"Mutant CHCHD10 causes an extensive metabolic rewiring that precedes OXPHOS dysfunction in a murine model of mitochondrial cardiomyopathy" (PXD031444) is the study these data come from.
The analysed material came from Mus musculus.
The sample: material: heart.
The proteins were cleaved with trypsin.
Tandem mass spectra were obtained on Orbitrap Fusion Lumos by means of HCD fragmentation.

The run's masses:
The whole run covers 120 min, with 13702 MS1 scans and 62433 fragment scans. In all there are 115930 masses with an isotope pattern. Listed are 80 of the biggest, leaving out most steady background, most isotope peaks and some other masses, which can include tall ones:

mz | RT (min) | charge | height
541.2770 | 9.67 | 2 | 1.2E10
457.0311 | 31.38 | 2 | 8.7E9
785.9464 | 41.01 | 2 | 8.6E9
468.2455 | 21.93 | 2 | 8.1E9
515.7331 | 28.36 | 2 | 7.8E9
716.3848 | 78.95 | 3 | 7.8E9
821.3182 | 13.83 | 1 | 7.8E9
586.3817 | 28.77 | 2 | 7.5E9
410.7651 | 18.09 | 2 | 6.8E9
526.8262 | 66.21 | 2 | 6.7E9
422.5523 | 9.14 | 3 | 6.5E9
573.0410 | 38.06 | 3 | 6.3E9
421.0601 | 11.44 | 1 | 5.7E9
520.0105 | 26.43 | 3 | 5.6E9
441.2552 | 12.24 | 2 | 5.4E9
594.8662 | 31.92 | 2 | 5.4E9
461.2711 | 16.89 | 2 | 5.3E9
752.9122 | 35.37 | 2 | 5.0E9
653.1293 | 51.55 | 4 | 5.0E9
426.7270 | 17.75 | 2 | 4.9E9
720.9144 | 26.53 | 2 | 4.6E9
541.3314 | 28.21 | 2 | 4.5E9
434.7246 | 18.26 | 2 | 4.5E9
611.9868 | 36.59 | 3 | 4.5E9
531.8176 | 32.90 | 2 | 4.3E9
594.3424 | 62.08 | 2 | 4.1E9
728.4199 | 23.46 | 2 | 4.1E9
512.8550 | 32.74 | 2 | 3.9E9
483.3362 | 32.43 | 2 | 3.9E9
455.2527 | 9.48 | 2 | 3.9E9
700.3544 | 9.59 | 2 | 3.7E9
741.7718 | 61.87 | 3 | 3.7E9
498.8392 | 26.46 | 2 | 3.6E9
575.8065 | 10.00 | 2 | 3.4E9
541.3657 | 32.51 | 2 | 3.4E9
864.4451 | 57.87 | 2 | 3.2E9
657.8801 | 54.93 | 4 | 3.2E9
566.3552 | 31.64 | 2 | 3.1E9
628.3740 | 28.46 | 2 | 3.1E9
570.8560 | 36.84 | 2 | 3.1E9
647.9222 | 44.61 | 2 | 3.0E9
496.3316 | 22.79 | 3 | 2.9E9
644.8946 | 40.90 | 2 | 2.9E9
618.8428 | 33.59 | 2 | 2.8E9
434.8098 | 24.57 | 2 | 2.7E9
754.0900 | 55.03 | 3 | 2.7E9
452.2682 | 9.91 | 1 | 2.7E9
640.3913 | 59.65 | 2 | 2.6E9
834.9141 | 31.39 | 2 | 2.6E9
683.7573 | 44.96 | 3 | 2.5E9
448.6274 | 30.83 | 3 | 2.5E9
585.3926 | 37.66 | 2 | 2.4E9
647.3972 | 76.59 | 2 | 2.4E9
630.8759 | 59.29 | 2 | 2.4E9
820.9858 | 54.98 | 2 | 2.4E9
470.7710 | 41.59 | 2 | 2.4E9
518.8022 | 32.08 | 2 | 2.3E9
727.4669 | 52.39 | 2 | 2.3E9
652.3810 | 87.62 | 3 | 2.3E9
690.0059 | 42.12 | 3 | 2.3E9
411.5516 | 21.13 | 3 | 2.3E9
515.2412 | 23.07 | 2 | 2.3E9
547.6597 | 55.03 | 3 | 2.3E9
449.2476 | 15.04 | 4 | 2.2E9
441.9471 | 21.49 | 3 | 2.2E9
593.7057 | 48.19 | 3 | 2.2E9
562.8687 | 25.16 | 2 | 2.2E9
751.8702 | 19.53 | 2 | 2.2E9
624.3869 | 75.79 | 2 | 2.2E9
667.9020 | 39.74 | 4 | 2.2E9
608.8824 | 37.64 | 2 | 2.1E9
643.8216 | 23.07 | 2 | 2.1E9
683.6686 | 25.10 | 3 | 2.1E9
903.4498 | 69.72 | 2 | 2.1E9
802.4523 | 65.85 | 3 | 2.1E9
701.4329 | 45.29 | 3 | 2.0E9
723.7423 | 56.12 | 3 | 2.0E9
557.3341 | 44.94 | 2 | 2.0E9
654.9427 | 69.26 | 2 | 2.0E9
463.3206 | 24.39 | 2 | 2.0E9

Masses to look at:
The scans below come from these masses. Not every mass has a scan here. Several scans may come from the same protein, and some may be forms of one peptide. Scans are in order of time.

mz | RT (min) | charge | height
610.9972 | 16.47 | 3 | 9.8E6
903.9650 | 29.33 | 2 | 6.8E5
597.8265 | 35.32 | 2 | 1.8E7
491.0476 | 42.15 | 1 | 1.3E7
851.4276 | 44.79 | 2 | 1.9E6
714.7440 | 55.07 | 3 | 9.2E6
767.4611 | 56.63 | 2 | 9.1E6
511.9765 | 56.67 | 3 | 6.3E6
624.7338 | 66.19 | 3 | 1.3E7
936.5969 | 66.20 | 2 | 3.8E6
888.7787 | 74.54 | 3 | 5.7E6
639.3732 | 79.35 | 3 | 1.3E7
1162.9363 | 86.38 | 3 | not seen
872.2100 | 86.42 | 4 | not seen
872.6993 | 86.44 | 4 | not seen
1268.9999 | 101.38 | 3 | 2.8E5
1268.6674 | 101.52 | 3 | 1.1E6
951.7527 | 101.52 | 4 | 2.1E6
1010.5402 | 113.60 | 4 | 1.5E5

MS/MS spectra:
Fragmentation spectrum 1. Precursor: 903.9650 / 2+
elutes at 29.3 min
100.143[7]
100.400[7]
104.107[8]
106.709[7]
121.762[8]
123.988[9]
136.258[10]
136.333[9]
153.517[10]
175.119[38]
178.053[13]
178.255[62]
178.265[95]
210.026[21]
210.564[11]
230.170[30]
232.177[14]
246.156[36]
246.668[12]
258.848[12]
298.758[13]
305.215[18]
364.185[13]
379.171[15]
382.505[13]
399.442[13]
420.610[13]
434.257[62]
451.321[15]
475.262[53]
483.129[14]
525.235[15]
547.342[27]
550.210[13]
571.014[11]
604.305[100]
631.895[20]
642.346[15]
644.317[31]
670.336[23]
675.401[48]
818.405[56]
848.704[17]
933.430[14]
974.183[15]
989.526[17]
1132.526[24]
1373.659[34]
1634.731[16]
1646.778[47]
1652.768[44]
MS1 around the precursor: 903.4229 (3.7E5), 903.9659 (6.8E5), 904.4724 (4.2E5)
Fragment assignments:
* 175.119 = y1 +R
* 246.156 = y2 +A
* 475.262 = y5 +GAT
* 604.305 = y6 +E
* 818.405 = y8 +VD
* 933.430 = y9 +D
* 1132.526 = y11 +AQ
* 1373.659 = y13 +LQ
* 434.257 = b1 +[TMTpro]-E
* 547.342 = b2 +L
* 675.401 = b3 +Q
* 989.526 = b6 +AQD
* 305.215 = whole tag
Candidate sequences:
1. [TMTpro]-ELQAQDVDEGATAR, almost certain, 99%
Protein: Obscurin (Obscn, A2AAJ9)

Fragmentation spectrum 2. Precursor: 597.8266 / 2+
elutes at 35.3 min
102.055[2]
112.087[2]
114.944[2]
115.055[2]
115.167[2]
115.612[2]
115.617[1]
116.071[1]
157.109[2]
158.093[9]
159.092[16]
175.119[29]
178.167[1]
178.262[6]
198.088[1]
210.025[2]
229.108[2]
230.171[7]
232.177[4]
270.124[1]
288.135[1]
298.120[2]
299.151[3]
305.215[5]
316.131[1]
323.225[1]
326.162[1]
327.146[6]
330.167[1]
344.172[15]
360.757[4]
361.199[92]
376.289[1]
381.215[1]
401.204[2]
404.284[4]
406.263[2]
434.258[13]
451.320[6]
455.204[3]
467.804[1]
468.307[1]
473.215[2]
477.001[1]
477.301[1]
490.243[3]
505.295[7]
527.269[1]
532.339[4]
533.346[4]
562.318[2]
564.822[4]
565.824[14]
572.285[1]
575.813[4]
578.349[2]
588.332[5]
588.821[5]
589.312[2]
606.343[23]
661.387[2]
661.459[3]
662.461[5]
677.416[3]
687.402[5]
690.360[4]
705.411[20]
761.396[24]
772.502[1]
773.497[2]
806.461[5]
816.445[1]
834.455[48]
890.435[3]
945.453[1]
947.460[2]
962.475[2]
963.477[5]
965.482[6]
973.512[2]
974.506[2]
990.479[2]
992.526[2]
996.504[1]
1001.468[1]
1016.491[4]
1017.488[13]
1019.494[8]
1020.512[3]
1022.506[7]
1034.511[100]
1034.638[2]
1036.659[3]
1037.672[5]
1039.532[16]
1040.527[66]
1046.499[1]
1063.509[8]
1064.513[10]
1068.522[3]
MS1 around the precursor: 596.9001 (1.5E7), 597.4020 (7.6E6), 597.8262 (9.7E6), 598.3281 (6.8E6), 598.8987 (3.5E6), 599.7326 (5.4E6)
Fragment assignments:
* 175.119 = y1 +R
* 361.199 = y2 +W
* 490.243 = y3 +E
* 589.312 = y4 +V
* 690.360 = y5 +T
* 761.396 = y6 +A
* 434.258 = b1 +[TMTpro]-E
* 505.295 = b2 +A
* 606.343 = b3 +T
* 705.411 = b4 +V
* 834.455 = b5 +E
* 157.109 = y1-H2O
* 158.093 = y1-NH3
* 344.172 = y2-NH3
* 473.215 = y3-NH3
* 572.285 = y4-NH3
* 588.332 = b3-H2O
* 687.402 = b4-H2O
* 816.445 = b5-H2O
* 406.263 = a1
* 477.301 = a2
* 578.349 = a3
* 677.416 = a4
* 806.461 = a5
* 588.821 = p-H2O++
* 288.135 = internal EW-CO
* 298.120 = internal EW-H2O
* 316.131 = internal EW
* 330.167 = internal TVE
* 401.204 = internal ATVE
* 102.055 = E immonium
* 112.087 = R-NH3 immonium
* 159.092 = W immonium
* 305.215 = whole tag
Candidate sequences:
1. [TMTpro]-EATVEWR, almost certain, 99%
Protein: Obscurin (Obscn, A2AAJ9)

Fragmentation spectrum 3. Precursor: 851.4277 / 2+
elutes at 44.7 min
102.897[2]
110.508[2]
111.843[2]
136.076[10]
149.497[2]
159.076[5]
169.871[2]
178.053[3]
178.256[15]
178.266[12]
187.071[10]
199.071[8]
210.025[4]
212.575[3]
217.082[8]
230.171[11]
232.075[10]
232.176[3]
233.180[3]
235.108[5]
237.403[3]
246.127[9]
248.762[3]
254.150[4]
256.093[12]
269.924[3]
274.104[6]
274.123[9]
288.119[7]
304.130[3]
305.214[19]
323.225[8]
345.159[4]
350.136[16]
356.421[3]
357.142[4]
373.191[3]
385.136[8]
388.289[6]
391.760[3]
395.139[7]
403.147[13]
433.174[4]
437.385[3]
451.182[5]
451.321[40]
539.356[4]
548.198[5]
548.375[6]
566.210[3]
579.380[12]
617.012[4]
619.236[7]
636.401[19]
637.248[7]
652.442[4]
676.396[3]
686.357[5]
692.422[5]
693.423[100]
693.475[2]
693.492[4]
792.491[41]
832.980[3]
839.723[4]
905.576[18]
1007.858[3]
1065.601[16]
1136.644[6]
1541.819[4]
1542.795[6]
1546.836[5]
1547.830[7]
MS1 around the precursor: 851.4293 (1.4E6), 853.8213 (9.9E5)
Fragment assignments:
* 451.321 = y1 +K[TMTpro]
* 579.380 = y2 +Q
* 636.401 = y3 +G
* 693.423 = y4 +G
* 792.491 = y5 +V
* 905.576 = y6 +L
* 1065.601 = y7 +C[Carbamidomethyl]
* 1136.644 = y8 +A
* 217.082 = b2 +DT
* 274.104 = b3 +G
* 403.147 = b4 +E
* 566.210 = b5 +Y
* 637.248 = b6 +A
* 676.396 = y4-NH3
* 199.071 = b2-H2O
* 256.093 = b3-H2O
* 385.136 = b4-H2O
* 548.198 = b5-H2O
* 619.236 = b6-H2O
* 159.076 = internal TG
* 187.071 = internal GE
* 232.075 = internal AC[Carbamidomethyl]
* 235.108 = internal YA
* 246.127 = internal C[Carbamidomethyl]L-CO
* 274.123 = internal C[Carbamidomethyl]L
* 288.119 = internal TGE
* 345.159 = internal AC[Carbamidomethyl]L
* 350.136 = internal GEY
* 373.191 = internal C[Carbamidomethyl]LV
* 395.139 = internal YAC[Carbamidomethyl]
* 451.182 = internal TGEY
* 136.076 = Y immonium
* 305.214 = whole tag
Candidate sequences:
1. DTGEYAC[Carbamidomethyl]LVGGQK[TMTpro], almost certain, 99%
Protein: Obscurin (Obscn, A2AAJ9)

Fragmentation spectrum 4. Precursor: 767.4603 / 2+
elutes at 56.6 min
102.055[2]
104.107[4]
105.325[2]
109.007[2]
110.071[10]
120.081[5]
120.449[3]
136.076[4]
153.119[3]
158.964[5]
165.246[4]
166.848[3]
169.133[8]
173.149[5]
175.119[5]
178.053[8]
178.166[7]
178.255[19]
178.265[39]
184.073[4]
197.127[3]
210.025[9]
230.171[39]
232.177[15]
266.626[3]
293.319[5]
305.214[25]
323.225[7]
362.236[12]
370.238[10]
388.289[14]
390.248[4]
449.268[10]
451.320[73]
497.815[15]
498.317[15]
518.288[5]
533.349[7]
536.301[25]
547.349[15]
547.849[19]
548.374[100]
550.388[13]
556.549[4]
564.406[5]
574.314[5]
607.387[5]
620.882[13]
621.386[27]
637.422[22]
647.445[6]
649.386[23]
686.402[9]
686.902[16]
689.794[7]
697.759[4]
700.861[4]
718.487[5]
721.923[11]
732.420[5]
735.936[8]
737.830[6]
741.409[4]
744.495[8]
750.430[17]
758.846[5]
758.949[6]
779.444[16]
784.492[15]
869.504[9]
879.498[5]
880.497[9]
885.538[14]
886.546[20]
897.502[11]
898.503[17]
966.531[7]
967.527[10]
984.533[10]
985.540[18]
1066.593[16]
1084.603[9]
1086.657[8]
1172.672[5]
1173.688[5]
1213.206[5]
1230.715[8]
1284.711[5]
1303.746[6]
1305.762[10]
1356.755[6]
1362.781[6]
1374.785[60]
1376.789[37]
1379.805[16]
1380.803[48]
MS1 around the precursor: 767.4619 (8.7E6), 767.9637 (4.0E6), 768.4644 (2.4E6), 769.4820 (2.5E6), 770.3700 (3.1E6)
Fragment assignments:
* 451.320 = y1 +K[TMTpro]
* 550.388 = y2 +V
* 637.422 = y3 +S
* 784.492 = y4 +F
* 885.538 = y5 +T
* 362.236 = b1 +[TMTpro]-G
* 449.268 = b2 +S
* 536.301 = b3 +S
* 649.386 = b4 +I
* 750.430 = b5 +T
* 897.502 = b6 +F
* 984.533 = b7 +S
* 518.288 = b3-H2O
* 732.420 = b5-H2O
* 879.498 = b6-H2O
* 966.531 = b7-H2O
* 621.386 = a4
* 869.504 = a6
* 758.949 = p-NH3++
* 120.081 = F immonium
* 305.214 = whole tag
Candidate sequences:
1. [TMTpro]-GSSITFSVK[TMTpro], almost certain, 99%
Protein: Obscurin (Obscn, A2AAJ9)

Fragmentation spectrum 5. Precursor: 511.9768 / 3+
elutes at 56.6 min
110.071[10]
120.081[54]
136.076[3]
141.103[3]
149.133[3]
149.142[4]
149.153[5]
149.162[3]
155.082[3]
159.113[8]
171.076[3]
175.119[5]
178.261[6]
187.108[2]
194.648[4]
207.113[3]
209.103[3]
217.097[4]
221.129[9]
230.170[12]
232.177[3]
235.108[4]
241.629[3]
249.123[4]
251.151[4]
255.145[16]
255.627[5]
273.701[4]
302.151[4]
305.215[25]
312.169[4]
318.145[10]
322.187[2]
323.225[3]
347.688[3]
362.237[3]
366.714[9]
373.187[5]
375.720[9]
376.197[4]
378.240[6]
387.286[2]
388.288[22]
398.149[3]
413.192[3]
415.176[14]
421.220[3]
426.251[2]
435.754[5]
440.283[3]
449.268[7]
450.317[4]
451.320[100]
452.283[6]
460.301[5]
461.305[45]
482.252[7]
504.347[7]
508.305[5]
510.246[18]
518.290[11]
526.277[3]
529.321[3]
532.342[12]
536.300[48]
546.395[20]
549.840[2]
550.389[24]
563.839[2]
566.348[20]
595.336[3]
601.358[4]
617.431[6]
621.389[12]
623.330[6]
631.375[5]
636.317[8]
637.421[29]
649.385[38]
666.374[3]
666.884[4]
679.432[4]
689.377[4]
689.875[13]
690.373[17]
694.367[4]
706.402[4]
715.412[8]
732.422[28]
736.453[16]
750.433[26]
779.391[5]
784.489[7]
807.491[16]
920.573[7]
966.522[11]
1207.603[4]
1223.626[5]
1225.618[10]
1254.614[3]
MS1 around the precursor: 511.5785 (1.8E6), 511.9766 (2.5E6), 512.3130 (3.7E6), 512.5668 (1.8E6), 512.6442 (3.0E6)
Same neutral mass as scan 4, at another charge and at about the same time. The peaks in common include that scan's b2, b3, b4, b5, y1, y2, y3 and y4.
Fragment assignments:
* 451.320 = y1 +K[TMTpro]
* 550.389 = y2 +V
* 637.421 = y3 +S
* 784.489 = y4 +F
* 362.237 = b1 +[TMTpro]-G
* 449.268 = b2 +S
* 536.300 = b3 +S
* 649.385 = b4 +I
* 750.433 = b5 +T
* 518.290 = b3-H2O
* 631.375 = b4-H2O
* 732.422 = b5-H2O
* 966.522 = b7-H2O
* 508.305 = a3
* 621.389 = a4
* 159.113 = internal SV-CO
* 187.108 = internal SV
* 207.113 = internal FS-CO
* 217.097 = internal FS-H2O
* 221.129 = internal TF-CO
* 235.108 = internal FS
* 249.123 = internal TF
* 120.081 = F immonium
* 305.215 = whole tag
Candidate sequences:
1. [TMTpro]-GSSITFSVK[TMTpro], almost certain, 99%
Protein: Obscurin (Obscn, A2AAJ9)

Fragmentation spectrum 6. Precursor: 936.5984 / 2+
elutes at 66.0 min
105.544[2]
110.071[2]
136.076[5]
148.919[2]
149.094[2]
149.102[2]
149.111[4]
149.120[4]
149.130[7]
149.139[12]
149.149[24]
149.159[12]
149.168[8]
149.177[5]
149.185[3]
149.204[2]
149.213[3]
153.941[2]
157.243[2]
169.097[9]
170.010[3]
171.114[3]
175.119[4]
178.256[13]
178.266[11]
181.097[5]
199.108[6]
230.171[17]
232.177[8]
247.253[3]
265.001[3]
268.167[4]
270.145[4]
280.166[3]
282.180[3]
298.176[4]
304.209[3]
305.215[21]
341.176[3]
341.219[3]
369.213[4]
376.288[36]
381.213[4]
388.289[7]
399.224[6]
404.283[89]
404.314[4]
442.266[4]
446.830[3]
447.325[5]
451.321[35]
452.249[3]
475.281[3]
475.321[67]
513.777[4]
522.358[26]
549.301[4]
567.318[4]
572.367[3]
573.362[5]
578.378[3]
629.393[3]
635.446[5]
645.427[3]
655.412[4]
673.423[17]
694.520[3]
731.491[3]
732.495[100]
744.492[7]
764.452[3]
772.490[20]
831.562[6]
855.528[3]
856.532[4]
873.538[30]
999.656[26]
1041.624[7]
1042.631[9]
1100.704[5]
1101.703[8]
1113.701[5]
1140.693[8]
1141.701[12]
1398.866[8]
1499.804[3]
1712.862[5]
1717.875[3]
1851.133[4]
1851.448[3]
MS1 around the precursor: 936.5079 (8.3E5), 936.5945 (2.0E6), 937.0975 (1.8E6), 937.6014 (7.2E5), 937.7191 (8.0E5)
Fragment assignments:
* 451.321 = y1 +K[TMTpro]
* 522.358 = y2 +A
* 635.446 = y3 +L
* 732.495 = y4 +P
* 831.562 = y5 +V
* 999.656 = y7 +PA
* 1100.704 = y8 +T
* 404.283 = b1 +[TMTpro]-V
* 475.321 = b2 +A
* 673.423 = b4 +PT
* 772.490 = b5 +V
* 873.538 = b6 +T
* 1041.624 = b8 +PA
* 1140.693 = b9 +V
* 655.412 = b4-H2O
* 855.528 = b6-H2O
* 376.288 = a1
* 447.325 = a2
* 645.427 = a4
* 744.492 = a5
* 169.097 = internal AP
* 171.114 = internal AV
* 181.097 = internal PT-H2O
* 199.108 = internal PT
* 268.167 = internal PAV
* 270.145 = internal APT
* 280.166 = internal PTV-H2O
* 282.180 = internal PLA
* 298.176 = internal PTV
* 369.213 = internal APTV
* 399.224 = internal PTVT
* 567.318 = internal PTVTPA
* 305.215 = whole tag
* 1042.631 = b8 M+1
Candidate sequences:
1. [TMTpro]-VAPTVTPAVPLAK[TMTpro], almost certain, 99%
Protein: Obscurin (Obscn, A2AAJ9)

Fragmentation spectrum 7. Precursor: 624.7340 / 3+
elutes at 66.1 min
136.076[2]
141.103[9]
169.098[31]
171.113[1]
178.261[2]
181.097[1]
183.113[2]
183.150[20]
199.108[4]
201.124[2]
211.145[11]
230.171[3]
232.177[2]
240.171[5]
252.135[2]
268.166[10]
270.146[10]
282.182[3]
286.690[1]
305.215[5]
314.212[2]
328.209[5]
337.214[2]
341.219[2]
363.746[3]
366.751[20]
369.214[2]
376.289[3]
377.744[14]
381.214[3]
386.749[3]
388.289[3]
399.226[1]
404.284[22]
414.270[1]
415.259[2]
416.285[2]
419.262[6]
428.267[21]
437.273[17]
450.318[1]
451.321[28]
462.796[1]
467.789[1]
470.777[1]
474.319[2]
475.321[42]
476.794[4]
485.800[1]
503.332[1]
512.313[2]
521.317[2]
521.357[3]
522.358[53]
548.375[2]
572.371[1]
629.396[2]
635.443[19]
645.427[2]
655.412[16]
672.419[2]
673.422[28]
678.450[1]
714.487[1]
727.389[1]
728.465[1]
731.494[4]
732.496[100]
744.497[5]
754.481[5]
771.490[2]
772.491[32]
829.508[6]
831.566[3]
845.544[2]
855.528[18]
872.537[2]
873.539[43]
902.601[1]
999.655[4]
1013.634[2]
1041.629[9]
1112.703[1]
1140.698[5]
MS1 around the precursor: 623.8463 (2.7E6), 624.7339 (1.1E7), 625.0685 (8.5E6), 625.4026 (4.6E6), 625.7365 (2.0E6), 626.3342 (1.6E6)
Same neutral mass as scan 6, in a different charge state and at about the same time. Recurring here: that scan's b8, b9, y1, y2, y3, y4, y5 and y7.
Fragment assignments:
* 451.321 = y1 +K[TMTpro]
* 522.358 = y2 +A
* 635.443 = y3 +L
* 732.496 = y4 +P
* 366.751 = y4++
* 831.566 = y5 +V
* 416.285 = y5++
* 902.601 = y6 +A
* 999.655 = y7 +P
* 404.284 = b1 +[TMTpro]-V
* 475.321 = b2 +A
* 572.371 = b3 +P
* 673.422 = b4 +T
* 772.491 = b5 +V
* 873.539 = b6 +T
* 1041.629 = b8 +PA
* 1140.698 = b9 +V
* 714.487 = y4-H2O
* 655.412 = b4-H2O
* 754.481 = b5-H2O
* 855.528 = b6-H2O
* 376.289 = a1
* 645.427 = a4
* 744.497 = a5
* 845.544 = a6
* 1013.634 = a8
* 1112.703 = a9
* 141.103 = internal AP-CO
* 169.098 = internal AP
* 171.113 = internal AV
* 181.097 = internal PT-H2O
* 183.113 = internal TV-H2O
* 183.150 = internal PL-CO
* 199.108 = internal PT
* 201.124 = internal TV
* 211.145 = internal PL
* 252.135 = internal APT-H2O
* 268.166 = internal PAV
* 270.146 = internal APT
* 282.182 = internal PLA
* 369.214 = internal APTV
* 399.226 = internal PTVT
* 305.215 = whole tag
Candidate sequences:
1. [TMTpro]-VAPTVTPAVPLAK[TMTpro], almost certain, 99%
Protein: Obscurin (Obscn, A2AAJ9)

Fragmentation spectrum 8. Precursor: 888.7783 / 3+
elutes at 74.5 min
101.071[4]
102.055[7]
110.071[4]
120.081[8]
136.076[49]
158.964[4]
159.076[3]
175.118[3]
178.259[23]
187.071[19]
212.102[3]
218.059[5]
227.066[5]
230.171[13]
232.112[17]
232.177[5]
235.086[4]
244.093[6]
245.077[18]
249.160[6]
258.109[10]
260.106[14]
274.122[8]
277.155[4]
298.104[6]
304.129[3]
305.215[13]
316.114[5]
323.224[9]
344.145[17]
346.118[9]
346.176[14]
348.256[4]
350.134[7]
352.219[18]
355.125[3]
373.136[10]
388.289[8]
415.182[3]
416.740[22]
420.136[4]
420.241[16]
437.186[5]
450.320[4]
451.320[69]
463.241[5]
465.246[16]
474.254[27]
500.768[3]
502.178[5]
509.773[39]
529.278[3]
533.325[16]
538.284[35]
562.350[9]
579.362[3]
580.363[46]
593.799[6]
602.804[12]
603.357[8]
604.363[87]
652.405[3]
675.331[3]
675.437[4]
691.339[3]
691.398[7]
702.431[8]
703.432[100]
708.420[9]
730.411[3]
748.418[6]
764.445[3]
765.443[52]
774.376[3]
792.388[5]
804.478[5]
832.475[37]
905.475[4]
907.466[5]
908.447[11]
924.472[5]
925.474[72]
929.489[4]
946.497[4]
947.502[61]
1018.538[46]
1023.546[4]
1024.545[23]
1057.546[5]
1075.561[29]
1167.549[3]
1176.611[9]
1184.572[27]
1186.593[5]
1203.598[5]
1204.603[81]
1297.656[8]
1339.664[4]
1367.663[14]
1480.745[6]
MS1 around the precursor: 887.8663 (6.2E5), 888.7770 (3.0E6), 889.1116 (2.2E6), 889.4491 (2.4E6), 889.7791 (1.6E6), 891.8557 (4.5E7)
Fragment assignments:
* 451.320 = y1 +K[TMTpro]
* 580.363 = y2 +E
* 708.420 = y3 +Q
* 765.443 = y4 +G
* 925.474 = y5 +C[Carbamidomethyl]
* 463.241 = y5++
* 1024.545 = y6 +V
* 1184.572 = y7 +C[Carbamidomethyl]
* 1297.656 = y8 +L
* 420.241 = b1 +[TMTpro]-D
* 533.325 = b2 +L
* 604.363 = b3 +A
* 703.432 = b4 +V
* 832.475 = b5 +E
* 947.502 = b6 +D
* 1018.538 = b7 +A
* 1075.561 = b8 +G
* 1204.603 = b9 +E
* 1367.663 = b10 +Y
* 1480.745 = b11 +L
* 562.350 = y2-H2O
* 691.398 = y3-NH3
* 748.418 = y4-NH3
* 907.466 = y5-H2O
* 908.447 = y5-NH3
* 1167.549 = y7-NH3
* 929.489 = b6-H2O
* 1057.546 = b8-H2O
* 1186.593 = b9-H2O
* 675.437 = a4
* 804.478 = a5
* 1176.611 = a9
* 1339.664 = a10
* 159.076 = internal DA-CO
* 187.071 = internal DA
* 218.059 = internal C[Carbamidomethyl]G
* 227.066 = internal ED-H2O
* 232.112 = internal C[Carbamidomethyl]V-CO
* 244.093 = internal DAG
* 245.077 = internal ED
* 249.160 = internal YL-CO
* 258.109 = internal QE
* 260.106 = internal C[Carbamidomethyl]V
* 274.122 = internal LC[Carbamidomethyl]
* 277.155 = internal YL
* 298.104 = internal EDA-H2O
* 316.114 = internal EDA
* 344.145 = internal VED
* 346.118 = internal C[Carbamidomethyl]GQ
* 350.134 = internal GEY
* 373.136 = internal EDAG
* 415.182 = internal AVED
* 420.136 = internal C[Carbamidomethyl]VC[Carbamidomethyl]
* 437.186 = internal YLC[Carbamidomethyl]
* 101.071 = Q immonium
* 102.055 = E immonium
* 136.076 = Y immonium
* 305.215 = whole tag
Candidate sequences:
1. [TMTpro]-DLAVEDAGEYLC[Carbamidomethyl]VC[Carbamidomethyl]GQEK[TMTpro], almost certain, 99%
Protein: Obscurin (Obscn, A2AAJ9)

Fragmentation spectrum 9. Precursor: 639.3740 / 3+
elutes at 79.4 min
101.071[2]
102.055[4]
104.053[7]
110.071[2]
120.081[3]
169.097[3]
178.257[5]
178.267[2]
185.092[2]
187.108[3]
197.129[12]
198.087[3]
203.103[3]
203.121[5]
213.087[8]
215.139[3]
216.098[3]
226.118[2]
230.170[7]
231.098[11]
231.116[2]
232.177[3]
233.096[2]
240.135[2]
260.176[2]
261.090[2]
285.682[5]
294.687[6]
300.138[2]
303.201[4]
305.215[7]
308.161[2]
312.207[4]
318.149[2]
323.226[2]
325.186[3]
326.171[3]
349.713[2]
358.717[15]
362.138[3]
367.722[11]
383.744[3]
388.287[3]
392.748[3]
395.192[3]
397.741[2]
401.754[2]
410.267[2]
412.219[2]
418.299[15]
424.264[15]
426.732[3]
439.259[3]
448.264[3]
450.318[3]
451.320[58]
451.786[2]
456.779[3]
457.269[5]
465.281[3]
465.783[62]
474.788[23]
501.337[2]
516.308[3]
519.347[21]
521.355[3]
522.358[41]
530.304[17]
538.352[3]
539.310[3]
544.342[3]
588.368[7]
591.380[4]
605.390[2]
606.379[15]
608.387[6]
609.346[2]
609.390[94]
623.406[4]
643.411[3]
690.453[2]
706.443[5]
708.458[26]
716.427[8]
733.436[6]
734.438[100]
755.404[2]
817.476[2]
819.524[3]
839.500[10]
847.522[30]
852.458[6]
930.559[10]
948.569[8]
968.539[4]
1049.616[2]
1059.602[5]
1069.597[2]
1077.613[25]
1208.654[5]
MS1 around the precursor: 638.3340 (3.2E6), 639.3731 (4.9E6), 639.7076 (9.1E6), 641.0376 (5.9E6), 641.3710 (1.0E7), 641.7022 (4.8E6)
Fragment assignments:
* 451.320 = y1 +K[TMTpro]
* 522.358 = y2 +A
* 609.390 = y3 +S
* 708.458 = y4 +V
* 839.500 = y5 +M
* 968.539 = y6 +E
* 1069.597 = y7 +T
* 418.299 = b1 +[TMTpro]-L
* 519.347 = b2 +T
* 606.379 = b3 +S
* 734.438 = b4 +Q
* 847.522 = b5 +I
* 948.569 = b6 +T
* 1077.613 = b7 +E
* 1208.654 = b8 +M
* 591.380 = y3-H2O
* 690.453 = y4-H2O
* 501.337 = b2-H2O
* 588.368 = b3-H2O
* 716.427 = b4-H2O
* 930.559 = b6-H2O
* 1059.602 = b7-H2O
* 706.443 = a4
* 819.524 = a5
* 1049.616 = a7
* 169.097 = internal VS-H2O
* 187.108 = internal VS
* 197.129 = internal IT-H2O
* 198.087 = internal SQ-H2O
* 203.103 = internal TE-CO
* 203.121 = internal MV-CO
* 213.087 = internal TE-H2O
* 215.139 = internal IT
* 216.098 = internal SQ
* 231.098 = internal TE
* 231.116 = internal MV
* 233.096 = internal EM-CO
* 261.090 = internal EM
* 300.138 = internal MVS-H2O
* 318.149 = internal MVS
* 362.138 = internal TEM
* 101.071 = Q immonium
* 102.055 = E immonium
* 104.053 = M immonium
* 305.215 = whole tag
Candidate sequences:
1. [TMTpro]-LTSQITEMVSAK[TMTpro], almost certain, 99%
Protein: Obscurin (Obscn, A2AAJ9)

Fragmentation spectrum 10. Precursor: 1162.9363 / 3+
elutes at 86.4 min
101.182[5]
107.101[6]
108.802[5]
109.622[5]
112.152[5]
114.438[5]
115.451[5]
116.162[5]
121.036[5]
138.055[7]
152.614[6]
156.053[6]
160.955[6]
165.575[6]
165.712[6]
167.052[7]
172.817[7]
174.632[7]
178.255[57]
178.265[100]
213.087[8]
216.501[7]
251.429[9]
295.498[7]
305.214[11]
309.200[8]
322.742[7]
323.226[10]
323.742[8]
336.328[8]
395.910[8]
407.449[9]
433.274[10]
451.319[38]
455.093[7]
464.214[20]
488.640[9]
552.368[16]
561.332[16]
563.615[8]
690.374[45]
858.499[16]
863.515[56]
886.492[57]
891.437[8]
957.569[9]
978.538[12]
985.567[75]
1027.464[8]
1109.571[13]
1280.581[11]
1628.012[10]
Fragment assignments:
* 451.319 = y1 +K[TMTpro]
* 863.515 = y5
* 978.538 = y6 +D
* 1109.571 = y7 +M
* 433.274 = b1 +[TMTpro]-Q
* 561.332 = b2 +Q
* 690.374 = b3 +E
* 886.492 = b5 +PV
* 985.567 = b6 +V
* 858.499 = a5
* 957.569 = a6
* 213.087 = internal DP
* 464.214 = internal PPPGD
* 305.214 = whole tag
Candidate sequences:
1. [TMTpro]-QQEPVVPTC[Carbamidomethyl]PPPGDLSAADLMDPSLDK[TMTpro] isolated at M+1, highly likely, 90%
Protein: Obscurin (Obscn, A2AAJ9)

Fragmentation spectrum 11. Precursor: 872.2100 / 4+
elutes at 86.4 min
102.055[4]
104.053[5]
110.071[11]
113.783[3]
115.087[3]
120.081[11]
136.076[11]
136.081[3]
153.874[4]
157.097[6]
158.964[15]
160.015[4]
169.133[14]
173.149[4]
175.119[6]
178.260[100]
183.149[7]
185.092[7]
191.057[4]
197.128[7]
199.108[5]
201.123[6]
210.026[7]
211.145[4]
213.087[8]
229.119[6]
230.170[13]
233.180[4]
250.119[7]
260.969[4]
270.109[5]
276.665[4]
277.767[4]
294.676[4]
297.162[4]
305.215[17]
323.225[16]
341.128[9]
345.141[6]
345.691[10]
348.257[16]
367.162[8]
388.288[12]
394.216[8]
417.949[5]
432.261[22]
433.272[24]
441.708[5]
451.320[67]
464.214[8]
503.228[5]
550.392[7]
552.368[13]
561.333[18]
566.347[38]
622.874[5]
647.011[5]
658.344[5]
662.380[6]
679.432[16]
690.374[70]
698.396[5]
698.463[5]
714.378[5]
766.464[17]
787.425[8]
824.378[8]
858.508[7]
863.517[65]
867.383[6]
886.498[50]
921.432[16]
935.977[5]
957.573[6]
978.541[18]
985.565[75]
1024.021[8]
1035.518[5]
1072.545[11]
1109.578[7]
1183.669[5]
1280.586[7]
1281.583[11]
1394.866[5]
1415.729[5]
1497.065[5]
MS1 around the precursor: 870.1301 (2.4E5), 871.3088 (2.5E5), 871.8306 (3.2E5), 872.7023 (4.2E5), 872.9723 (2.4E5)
Fragment assignments:
* 451.320 = y1 +K[TMTpro]
* 566.347 = y2 +D
* 679.432 = y3 +L
* 766.464 = y4 +S
* 863.517 = y5 +P
* 432.261 = y5++
* 978.541 = y6 +D
* 1109.578 = y7 +M
* 433.272 = b1 +[TMTpro]-Q
* 561.333 = b2 +Q
* 690.374 = b3 +E
* 787.425 = b4 +P
* 886.498 = b5 +V
* 985.565 = b6 +V
* 1183.669 = b8 +PT
* 662.380 = a3
* 957.573 = a6
* 157.097 = internal PS-CO
* 169.133 = internal PV-CO
* 185.092 = internal PS
* 197.128 = internal PV
* 199.108 = internal PT
* 201.123 = internal LS
* 213.087 = internal DP
* 229.119 = internal DL
* 270.109 = internal PGD
* 345.141 = internal SAAD
* 367.162 = internal PPGD
* 464.214 = internal PPPGD
* 102.055 = E immonium
* 104.053 = M immonium
* 305.215 = whole tag
Candidate sequences:
1. [TMTpro]-QQEPVVPTC[Carbamidomethyl]PPPGDLSAADLMDPSLDK[TMTpro], highly likely, 90%
Protein: Obscurin (Obscn, A2AAJ9)

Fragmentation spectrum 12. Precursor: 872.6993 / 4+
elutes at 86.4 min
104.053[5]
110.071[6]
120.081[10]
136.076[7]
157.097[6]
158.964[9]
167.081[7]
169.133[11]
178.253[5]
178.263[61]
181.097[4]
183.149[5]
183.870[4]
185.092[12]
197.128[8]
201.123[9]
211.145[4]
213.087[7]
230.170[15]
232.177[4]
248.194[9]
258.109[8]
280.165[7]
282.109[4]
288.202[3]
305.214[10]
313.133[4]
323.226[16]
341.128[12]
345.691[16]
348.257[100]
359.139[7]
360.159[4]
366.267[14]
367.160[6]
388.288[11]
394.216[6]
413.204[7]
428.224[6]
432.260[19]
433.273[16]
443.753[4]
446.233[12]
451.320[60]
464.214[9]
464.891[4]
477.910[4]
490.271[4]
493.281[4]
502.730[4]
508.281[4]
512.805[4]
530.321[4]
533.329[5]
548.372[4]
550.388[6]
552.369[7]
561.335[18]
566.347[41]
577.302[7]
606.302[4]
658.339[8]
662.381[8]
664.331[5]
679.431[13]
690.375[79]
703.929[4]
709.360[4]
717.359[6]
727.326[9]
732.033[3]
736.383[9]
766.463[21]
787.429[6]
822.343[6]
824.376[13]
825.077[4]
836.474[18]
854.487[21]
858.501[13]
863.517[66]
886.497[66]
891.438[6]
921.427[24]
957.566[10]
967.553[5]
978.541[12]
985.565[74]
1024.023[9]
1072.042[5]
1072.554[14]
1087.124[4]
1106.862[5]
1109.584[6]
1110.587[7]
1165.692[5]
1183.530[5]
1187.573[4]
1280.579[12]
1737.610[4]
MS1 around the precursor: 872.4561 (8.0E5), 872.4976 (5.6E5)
Fragment assignments:
* 451.320 = y1 +K[TMTpro]
* 566.347 = y2 +D
* 679.431 = y3 +L
* 766.463 = y4 +S
* 863.517 = y5 +P
* 432.260 = y5++
* 978.541 = y6 +D
* 1109.584 = y7 +M
* 1072.042 = y18++
* 433.273 = b1 +[TMTpro]-Q
* 561.335 = b2 +Q
* 690.375 = b3 +E
* 787.429 = b4 +P
* 886.497 = b5 +V
* 985.565 = b6 +V
* 967.553 = b6-H2O
* 662.381 = a3
* 858.501 = a5
* 957.566 = a6
* 157.097 = internal PS-CO
* 167.081 = internal PS-H2O
* 169.133 = internal PV-CO
* 185.092 = internal PS
* 197.128 = internal PV
* 201.123 = internal LS
* 213.087 = internal DP
* 258.109 = internal QE
* 341.128 = internal PTC[Carbamidomethyl]-H2O
* 359.139 = internal PTC[Carbamidomethyl]
* 360.159 = internal DLM
* 367.160 = internal PPGD
* 413.204 = internal DPSL
* 464.214 = internal PPPGD
* 577.302 = internal PPPGDL
* 104.053 = M immonium
* 305.214 = whole tag
* 1072.554 = y18++ M+1
* 1110.587 = y7 M+1
Candidate sequences:
1. [TMTpro]-QQEPVVPTC[Carbamidomethyl]PPPGDLSAADLMDPSLDK[TMTpro] isolated at M+2, almost certain, 99%
Protein: Obscurin (Obscn, A2AAJ9)

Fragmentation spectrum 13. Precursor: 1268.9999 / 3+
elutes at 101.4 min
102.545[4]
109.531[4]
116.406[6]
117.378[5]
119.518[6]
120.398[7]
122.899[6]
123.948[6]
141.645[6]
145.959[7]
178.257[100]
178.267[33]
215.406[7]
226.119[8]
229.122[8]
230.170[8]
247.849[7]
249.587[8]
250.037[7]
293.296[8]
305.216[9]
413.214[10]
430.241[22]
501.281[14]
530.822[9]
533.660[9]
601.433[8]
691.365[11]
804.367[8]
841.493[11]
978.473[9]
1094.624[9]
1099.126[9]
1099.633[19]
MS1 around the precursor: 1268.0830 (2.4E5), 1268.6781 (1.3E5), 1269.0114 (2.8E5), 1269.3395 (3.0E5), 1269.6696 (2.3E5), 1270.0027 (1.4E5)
Fragment assignments:
* 430.241 = y4
* 501.281 = y5 +A
* 841.493 = y8 +LQV
* 1099.126 = y17++
* 691.365 = b3 +[TMTpro]-EQE
* 978.473 = b6 +GTE
* 413.214 = y4-NH3
* 226.119 = internal APG
* 305.216 = whole tag
* 1099.633 = y17++ M+1
Candidate sequences:
1. [TMTpro]-EQEGTESDEGQLPQVLEELK[TMTpro]DLQVAPGTR isolated at M+1, about even, 50%
2. [TMTpro]-EQEGTESDEGQLPQ[Deamidated]VLEELK[TMTpro]DLQVAPGTR, less likely, 5%
Protein: Obscurin (Obscn, A2AAJ9), if the peptide is right

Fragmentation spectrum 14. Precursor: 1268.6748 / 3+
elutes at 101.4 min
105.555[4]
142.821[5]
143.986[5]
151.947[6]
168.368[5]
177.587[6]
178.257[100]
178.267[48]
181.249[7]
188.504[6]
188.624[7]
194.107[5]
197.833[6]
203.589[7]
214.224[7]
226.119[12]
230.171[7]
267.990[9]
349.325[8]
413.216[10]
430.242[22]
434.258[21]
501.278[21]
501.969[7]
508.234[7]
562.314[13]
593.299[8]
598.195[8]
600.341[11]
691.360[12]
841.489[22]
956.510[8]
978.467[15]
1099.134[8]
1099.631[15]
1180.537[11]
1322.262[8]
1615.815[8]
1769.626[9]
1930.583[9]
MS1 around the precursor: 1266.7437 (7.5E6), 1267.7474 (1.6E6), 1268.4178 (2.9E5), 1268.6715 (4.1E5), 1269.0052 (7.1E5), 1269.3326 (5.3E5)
Fragment assignments:
* 430.242 = y4
* 501.278 = y5 +A
* 600.341 = y6 +V
* 841.489 = y8 +LQ
* 956.510 = y9 +D
* 1099.134 = y17++
* 434.258 = b1 +[TMTpro]-E
* 562.314 = b2 +Q
* 691.360 = b3 +E
* 978.467 = b6 +GTE
* 1180.537 = b8 +SD
* 413.216 = y4-NH3
* 226.119 = internal APG
* 1099.631 = y17++ M+1
Candidate sequences:
1. [TMTpro]-EQEGTESDEGQLPQVLEELK[TMTpro]DLQVAPGTR, highly likely, 90%
Protein: Obscurin (Obscn, A2AAJ9)

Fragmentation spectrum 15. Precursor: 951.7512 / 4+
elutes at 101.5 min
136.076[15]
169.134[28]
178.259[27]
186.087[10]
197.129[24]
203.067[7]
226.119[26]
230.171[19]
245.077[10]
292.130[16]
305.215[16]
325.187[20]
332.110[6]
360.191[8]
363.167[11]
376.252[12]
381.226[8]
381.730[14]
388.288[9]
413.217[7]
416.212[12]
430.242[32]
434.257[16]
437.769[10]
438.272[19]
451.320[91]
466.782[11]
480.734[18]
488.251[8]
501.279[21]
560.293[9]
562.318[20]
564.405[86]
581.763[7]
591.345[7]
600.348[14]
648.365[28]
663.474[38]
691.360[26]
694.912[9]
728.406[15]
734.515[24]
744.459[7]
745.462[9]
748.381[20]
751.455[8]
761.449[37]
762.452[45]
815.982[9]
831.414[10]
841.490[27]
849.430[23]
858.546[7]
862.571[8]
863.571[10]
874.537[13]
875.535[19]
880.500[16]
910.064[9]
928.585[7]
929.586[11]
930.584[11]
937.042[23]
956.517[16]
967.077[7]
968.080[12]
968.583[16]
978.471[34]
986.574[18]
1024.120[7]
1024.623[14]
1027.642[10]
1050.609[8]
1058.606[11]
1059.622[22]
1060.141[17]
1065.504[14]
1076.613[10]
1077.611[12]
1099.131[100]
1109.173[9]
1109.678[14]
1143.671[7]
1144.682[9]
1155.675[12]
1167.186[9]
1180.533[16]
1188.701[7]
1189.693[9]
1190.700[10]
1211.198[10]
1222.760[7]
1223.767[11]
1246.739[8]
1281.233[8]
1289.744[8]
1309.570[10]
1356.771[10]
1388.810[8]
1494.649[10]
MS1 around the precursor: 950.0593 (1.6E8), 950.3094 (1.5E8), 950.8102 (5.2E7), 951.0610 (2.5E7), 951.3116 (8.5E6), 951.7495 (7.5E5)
The same neutral mass as scan 14, at another charge and at about the same time. Shared peaks include that scan's b6, b8, y4, y5, y6, y8, y9 and y17++.
Fragment assignments:
* 430.242 = y4
* 501.279 = y5 +A
* 600.348 = y6 +V
* 728.406 = y7 +Q
* 841.490 = y8 +L
* 956.517 = y9 +D
* 1388.810 = y10 +K[TMTpro]
* 694.912 = y10++
* 751.455 = y11++ +L
* 815.982 = y12++ +E
* 880.500 = y13++ +E
* 937.042 = y14++ +L
* 986.574 = y15++ +V
* 1050.609 = y16++ +Q
* 1099.131 = y17++ +P
* 1155.675 = y18++ +L
* 434.257 = b1 +[TMTpro]-E
* 562.318 = b2 +Q
* 691.360 = b3 +E
* 748.381 = b4 +G
* 849.430 = b5 +T
* 978.471 = b6 +E
* 1065.504 = b7 +S
* 1180.533 = b8 +D
* 1309.570 = b9 +E
* 1494.649 = b11 +GQ
* 413.217 = y4-NH3
* 1211.198 = y19-NH3++
* 831.414 = b5-H2O
* 226.119 = internal APG
* 325.187 = internal PQV
* 332.110 = internal ESD
* 438.272 = internal LPQV
* 305.215 = whole tag
Candidate sequences:
1. [TMTpro]-EQEGTESDEGQLPQVLEELK[TMTpro]DLQVAPGTR, almost certain, 99%
Protein: Obscurin (Obscn, A2AAJ9)

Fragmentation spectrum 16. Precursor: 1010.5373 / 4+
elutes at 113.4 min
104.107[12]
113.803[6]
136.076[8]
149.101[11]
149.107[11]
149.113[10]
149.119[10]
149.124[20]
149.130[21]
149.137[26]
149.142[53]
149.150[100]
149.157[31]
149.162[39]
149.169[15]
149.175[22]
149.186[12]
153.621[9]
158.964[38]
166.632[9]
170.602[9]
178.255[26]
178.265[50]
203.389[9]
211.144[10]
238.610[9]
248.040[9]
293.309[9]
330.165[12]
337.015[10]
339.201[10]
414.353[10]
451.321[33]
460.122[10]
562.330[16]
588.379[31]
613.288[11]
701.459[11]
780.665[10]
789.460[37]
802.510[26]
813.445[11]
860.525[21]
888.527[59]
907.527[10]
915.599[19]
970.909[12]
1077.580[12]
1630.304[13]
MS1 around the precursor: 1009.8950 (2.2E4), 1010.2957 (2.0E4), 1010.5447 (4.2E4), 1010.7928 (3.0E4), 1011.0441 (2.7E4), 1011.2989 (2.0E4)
Fragment assignments:
* 451.321 = y1 +K[TMTpro]
* 588.379 = y2 +H
* 701.459 = y3 +L
* 802.510 = y4 +T
* 915.599 = y5 +L
* 562.330 = b2 +[TMTpro]-WA
* 789.460 = b5 +LGG
* 888.527 = b6 +V
* 330.165 = internal DIT
* 339.201 = internal PLQ
* 136.076 = Y immonium
Candidate sequences:
1. [TMTpro]-WALGGVPLQC[Carbamidomethyl]N[Deamidated]EM[Oxidation]NDITVEQGTLYLLTLHK[TMTpro], less likely, 35%
2. [TMTpro]-WALGGVPLQC[Carbamidomethyl]NEM[Oxidation]N[Deamidated]DITVEQGTLYLLTLHK[TMTpro], less likely, 30%
3. [TMTpro]-WALGGVPLQC[Carbamidomethyl]NEM[Oxidation]NDITVEQGTLYLLTLHK[TMTpro] isolated at M+1, less likely, 10%
4. [TMTpro]-WALGGVPLQ[Deamidated]C[Carbamidomethyl]NEM[Oxidation]NDITVEQGTLYLLTLHK[TMTpro], less likely, 10%
Protein: Obscurin (Obscn, A2AAJ9), if the peptide is right

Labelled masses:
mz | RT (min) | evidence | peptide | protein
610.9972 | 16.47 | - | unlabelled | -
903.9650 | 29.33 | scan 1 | [TMTpro]-ELQAQDVDEGATAR | Obscn
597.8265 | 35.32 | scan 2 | [TMTpro]-EATVEWR | Obscn
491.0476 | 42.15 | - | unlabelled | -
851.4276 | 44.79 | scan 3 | DTGEYAC[Carbamidomethyl]LVGGQK[TMTpro] | Obscn
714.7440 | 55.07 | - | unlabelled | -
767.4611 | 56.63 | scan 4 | [TMTpro]-GSSITFSVK[TMTpro] | Obscn
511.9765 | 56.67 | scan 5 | [TMTpro]-GSSITFSVK[TMTpro] | Obscn
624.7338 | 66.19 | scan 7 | [TMTpro]-VAPTVTPAVPLAK[TMTpro] | Obscn
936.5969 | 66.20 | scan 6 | [TMTpro]-VAPTVTPAVPLAK[TMTpro] | Obscn
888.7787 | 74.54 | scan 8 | [TMTpro]-DLAVEDAGEYLC[Carbamidomethyl]VC[Carbamidomethyl]GQEK[TMTpro] | Obscn
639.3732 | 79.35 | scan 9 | [TMTpro]-LTSQITEMVSAK[TMTpro] | Obscn
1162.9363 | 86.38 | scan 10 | [TMTpro]-QQEPVVPTC[Carbamidomethyl]PPPGDLSAADLMDPSLDK[TMTpro] isolated at M+1 | Obscn
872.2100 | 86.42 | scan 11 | [TMTpro]-QQEPVVPTC[Carbamidomethyl]PPPGDLSAADLMDPSLDK[TMTpro] | Obscn
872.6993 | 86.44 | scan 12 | [TMTpro]-QQEPVVPTC[Carbamidomethyl]PPPGDLSAADLMDPSLDK[TMTpro] isolated at M+2 | Obscn
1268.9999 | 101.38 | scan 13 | [TMTpro]-EQEGTESDEGQLPQVLEELK[TMTpro]DLQVAPGTR isolated at M+1 (uncertain) | Obscn, if the peptide is right
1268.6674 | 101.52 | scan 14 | [TMTpro]-EQEGTESDEGQLPQVLEELK[TMTpro]DLQVAPGTR | Obscn
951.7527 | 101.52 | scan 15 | [TMTpro]-EQEGTESDEGQLPQVLEELK[TMTpro]DLQVAPGTR | Obscn
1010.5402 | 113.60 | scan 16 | [TMTpro]-WALGGVPLQC[Carbamidomethyl]N[Deamidated]EM[Oxidation]NDITVEQGTLYLLTLHK[TMTpro] (only a guess) | Obscn, if the peptide is right

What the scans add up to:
- Scans 1, 2, 3, 4, 5, 6, 7, 8, 9, 10, 11, 12, 14 and 15: 9 peptides of Obscurin (Obscn, A2AAJ9). These scans cover residues 4421-4427, 4542-4559, 4929-4942, 5080-5092, 5797-5823, 6054-6066, 6197-6225, 6334-6342 and 6488-6499 of its 8886 residues. Scans 13 and 16 may belong here too.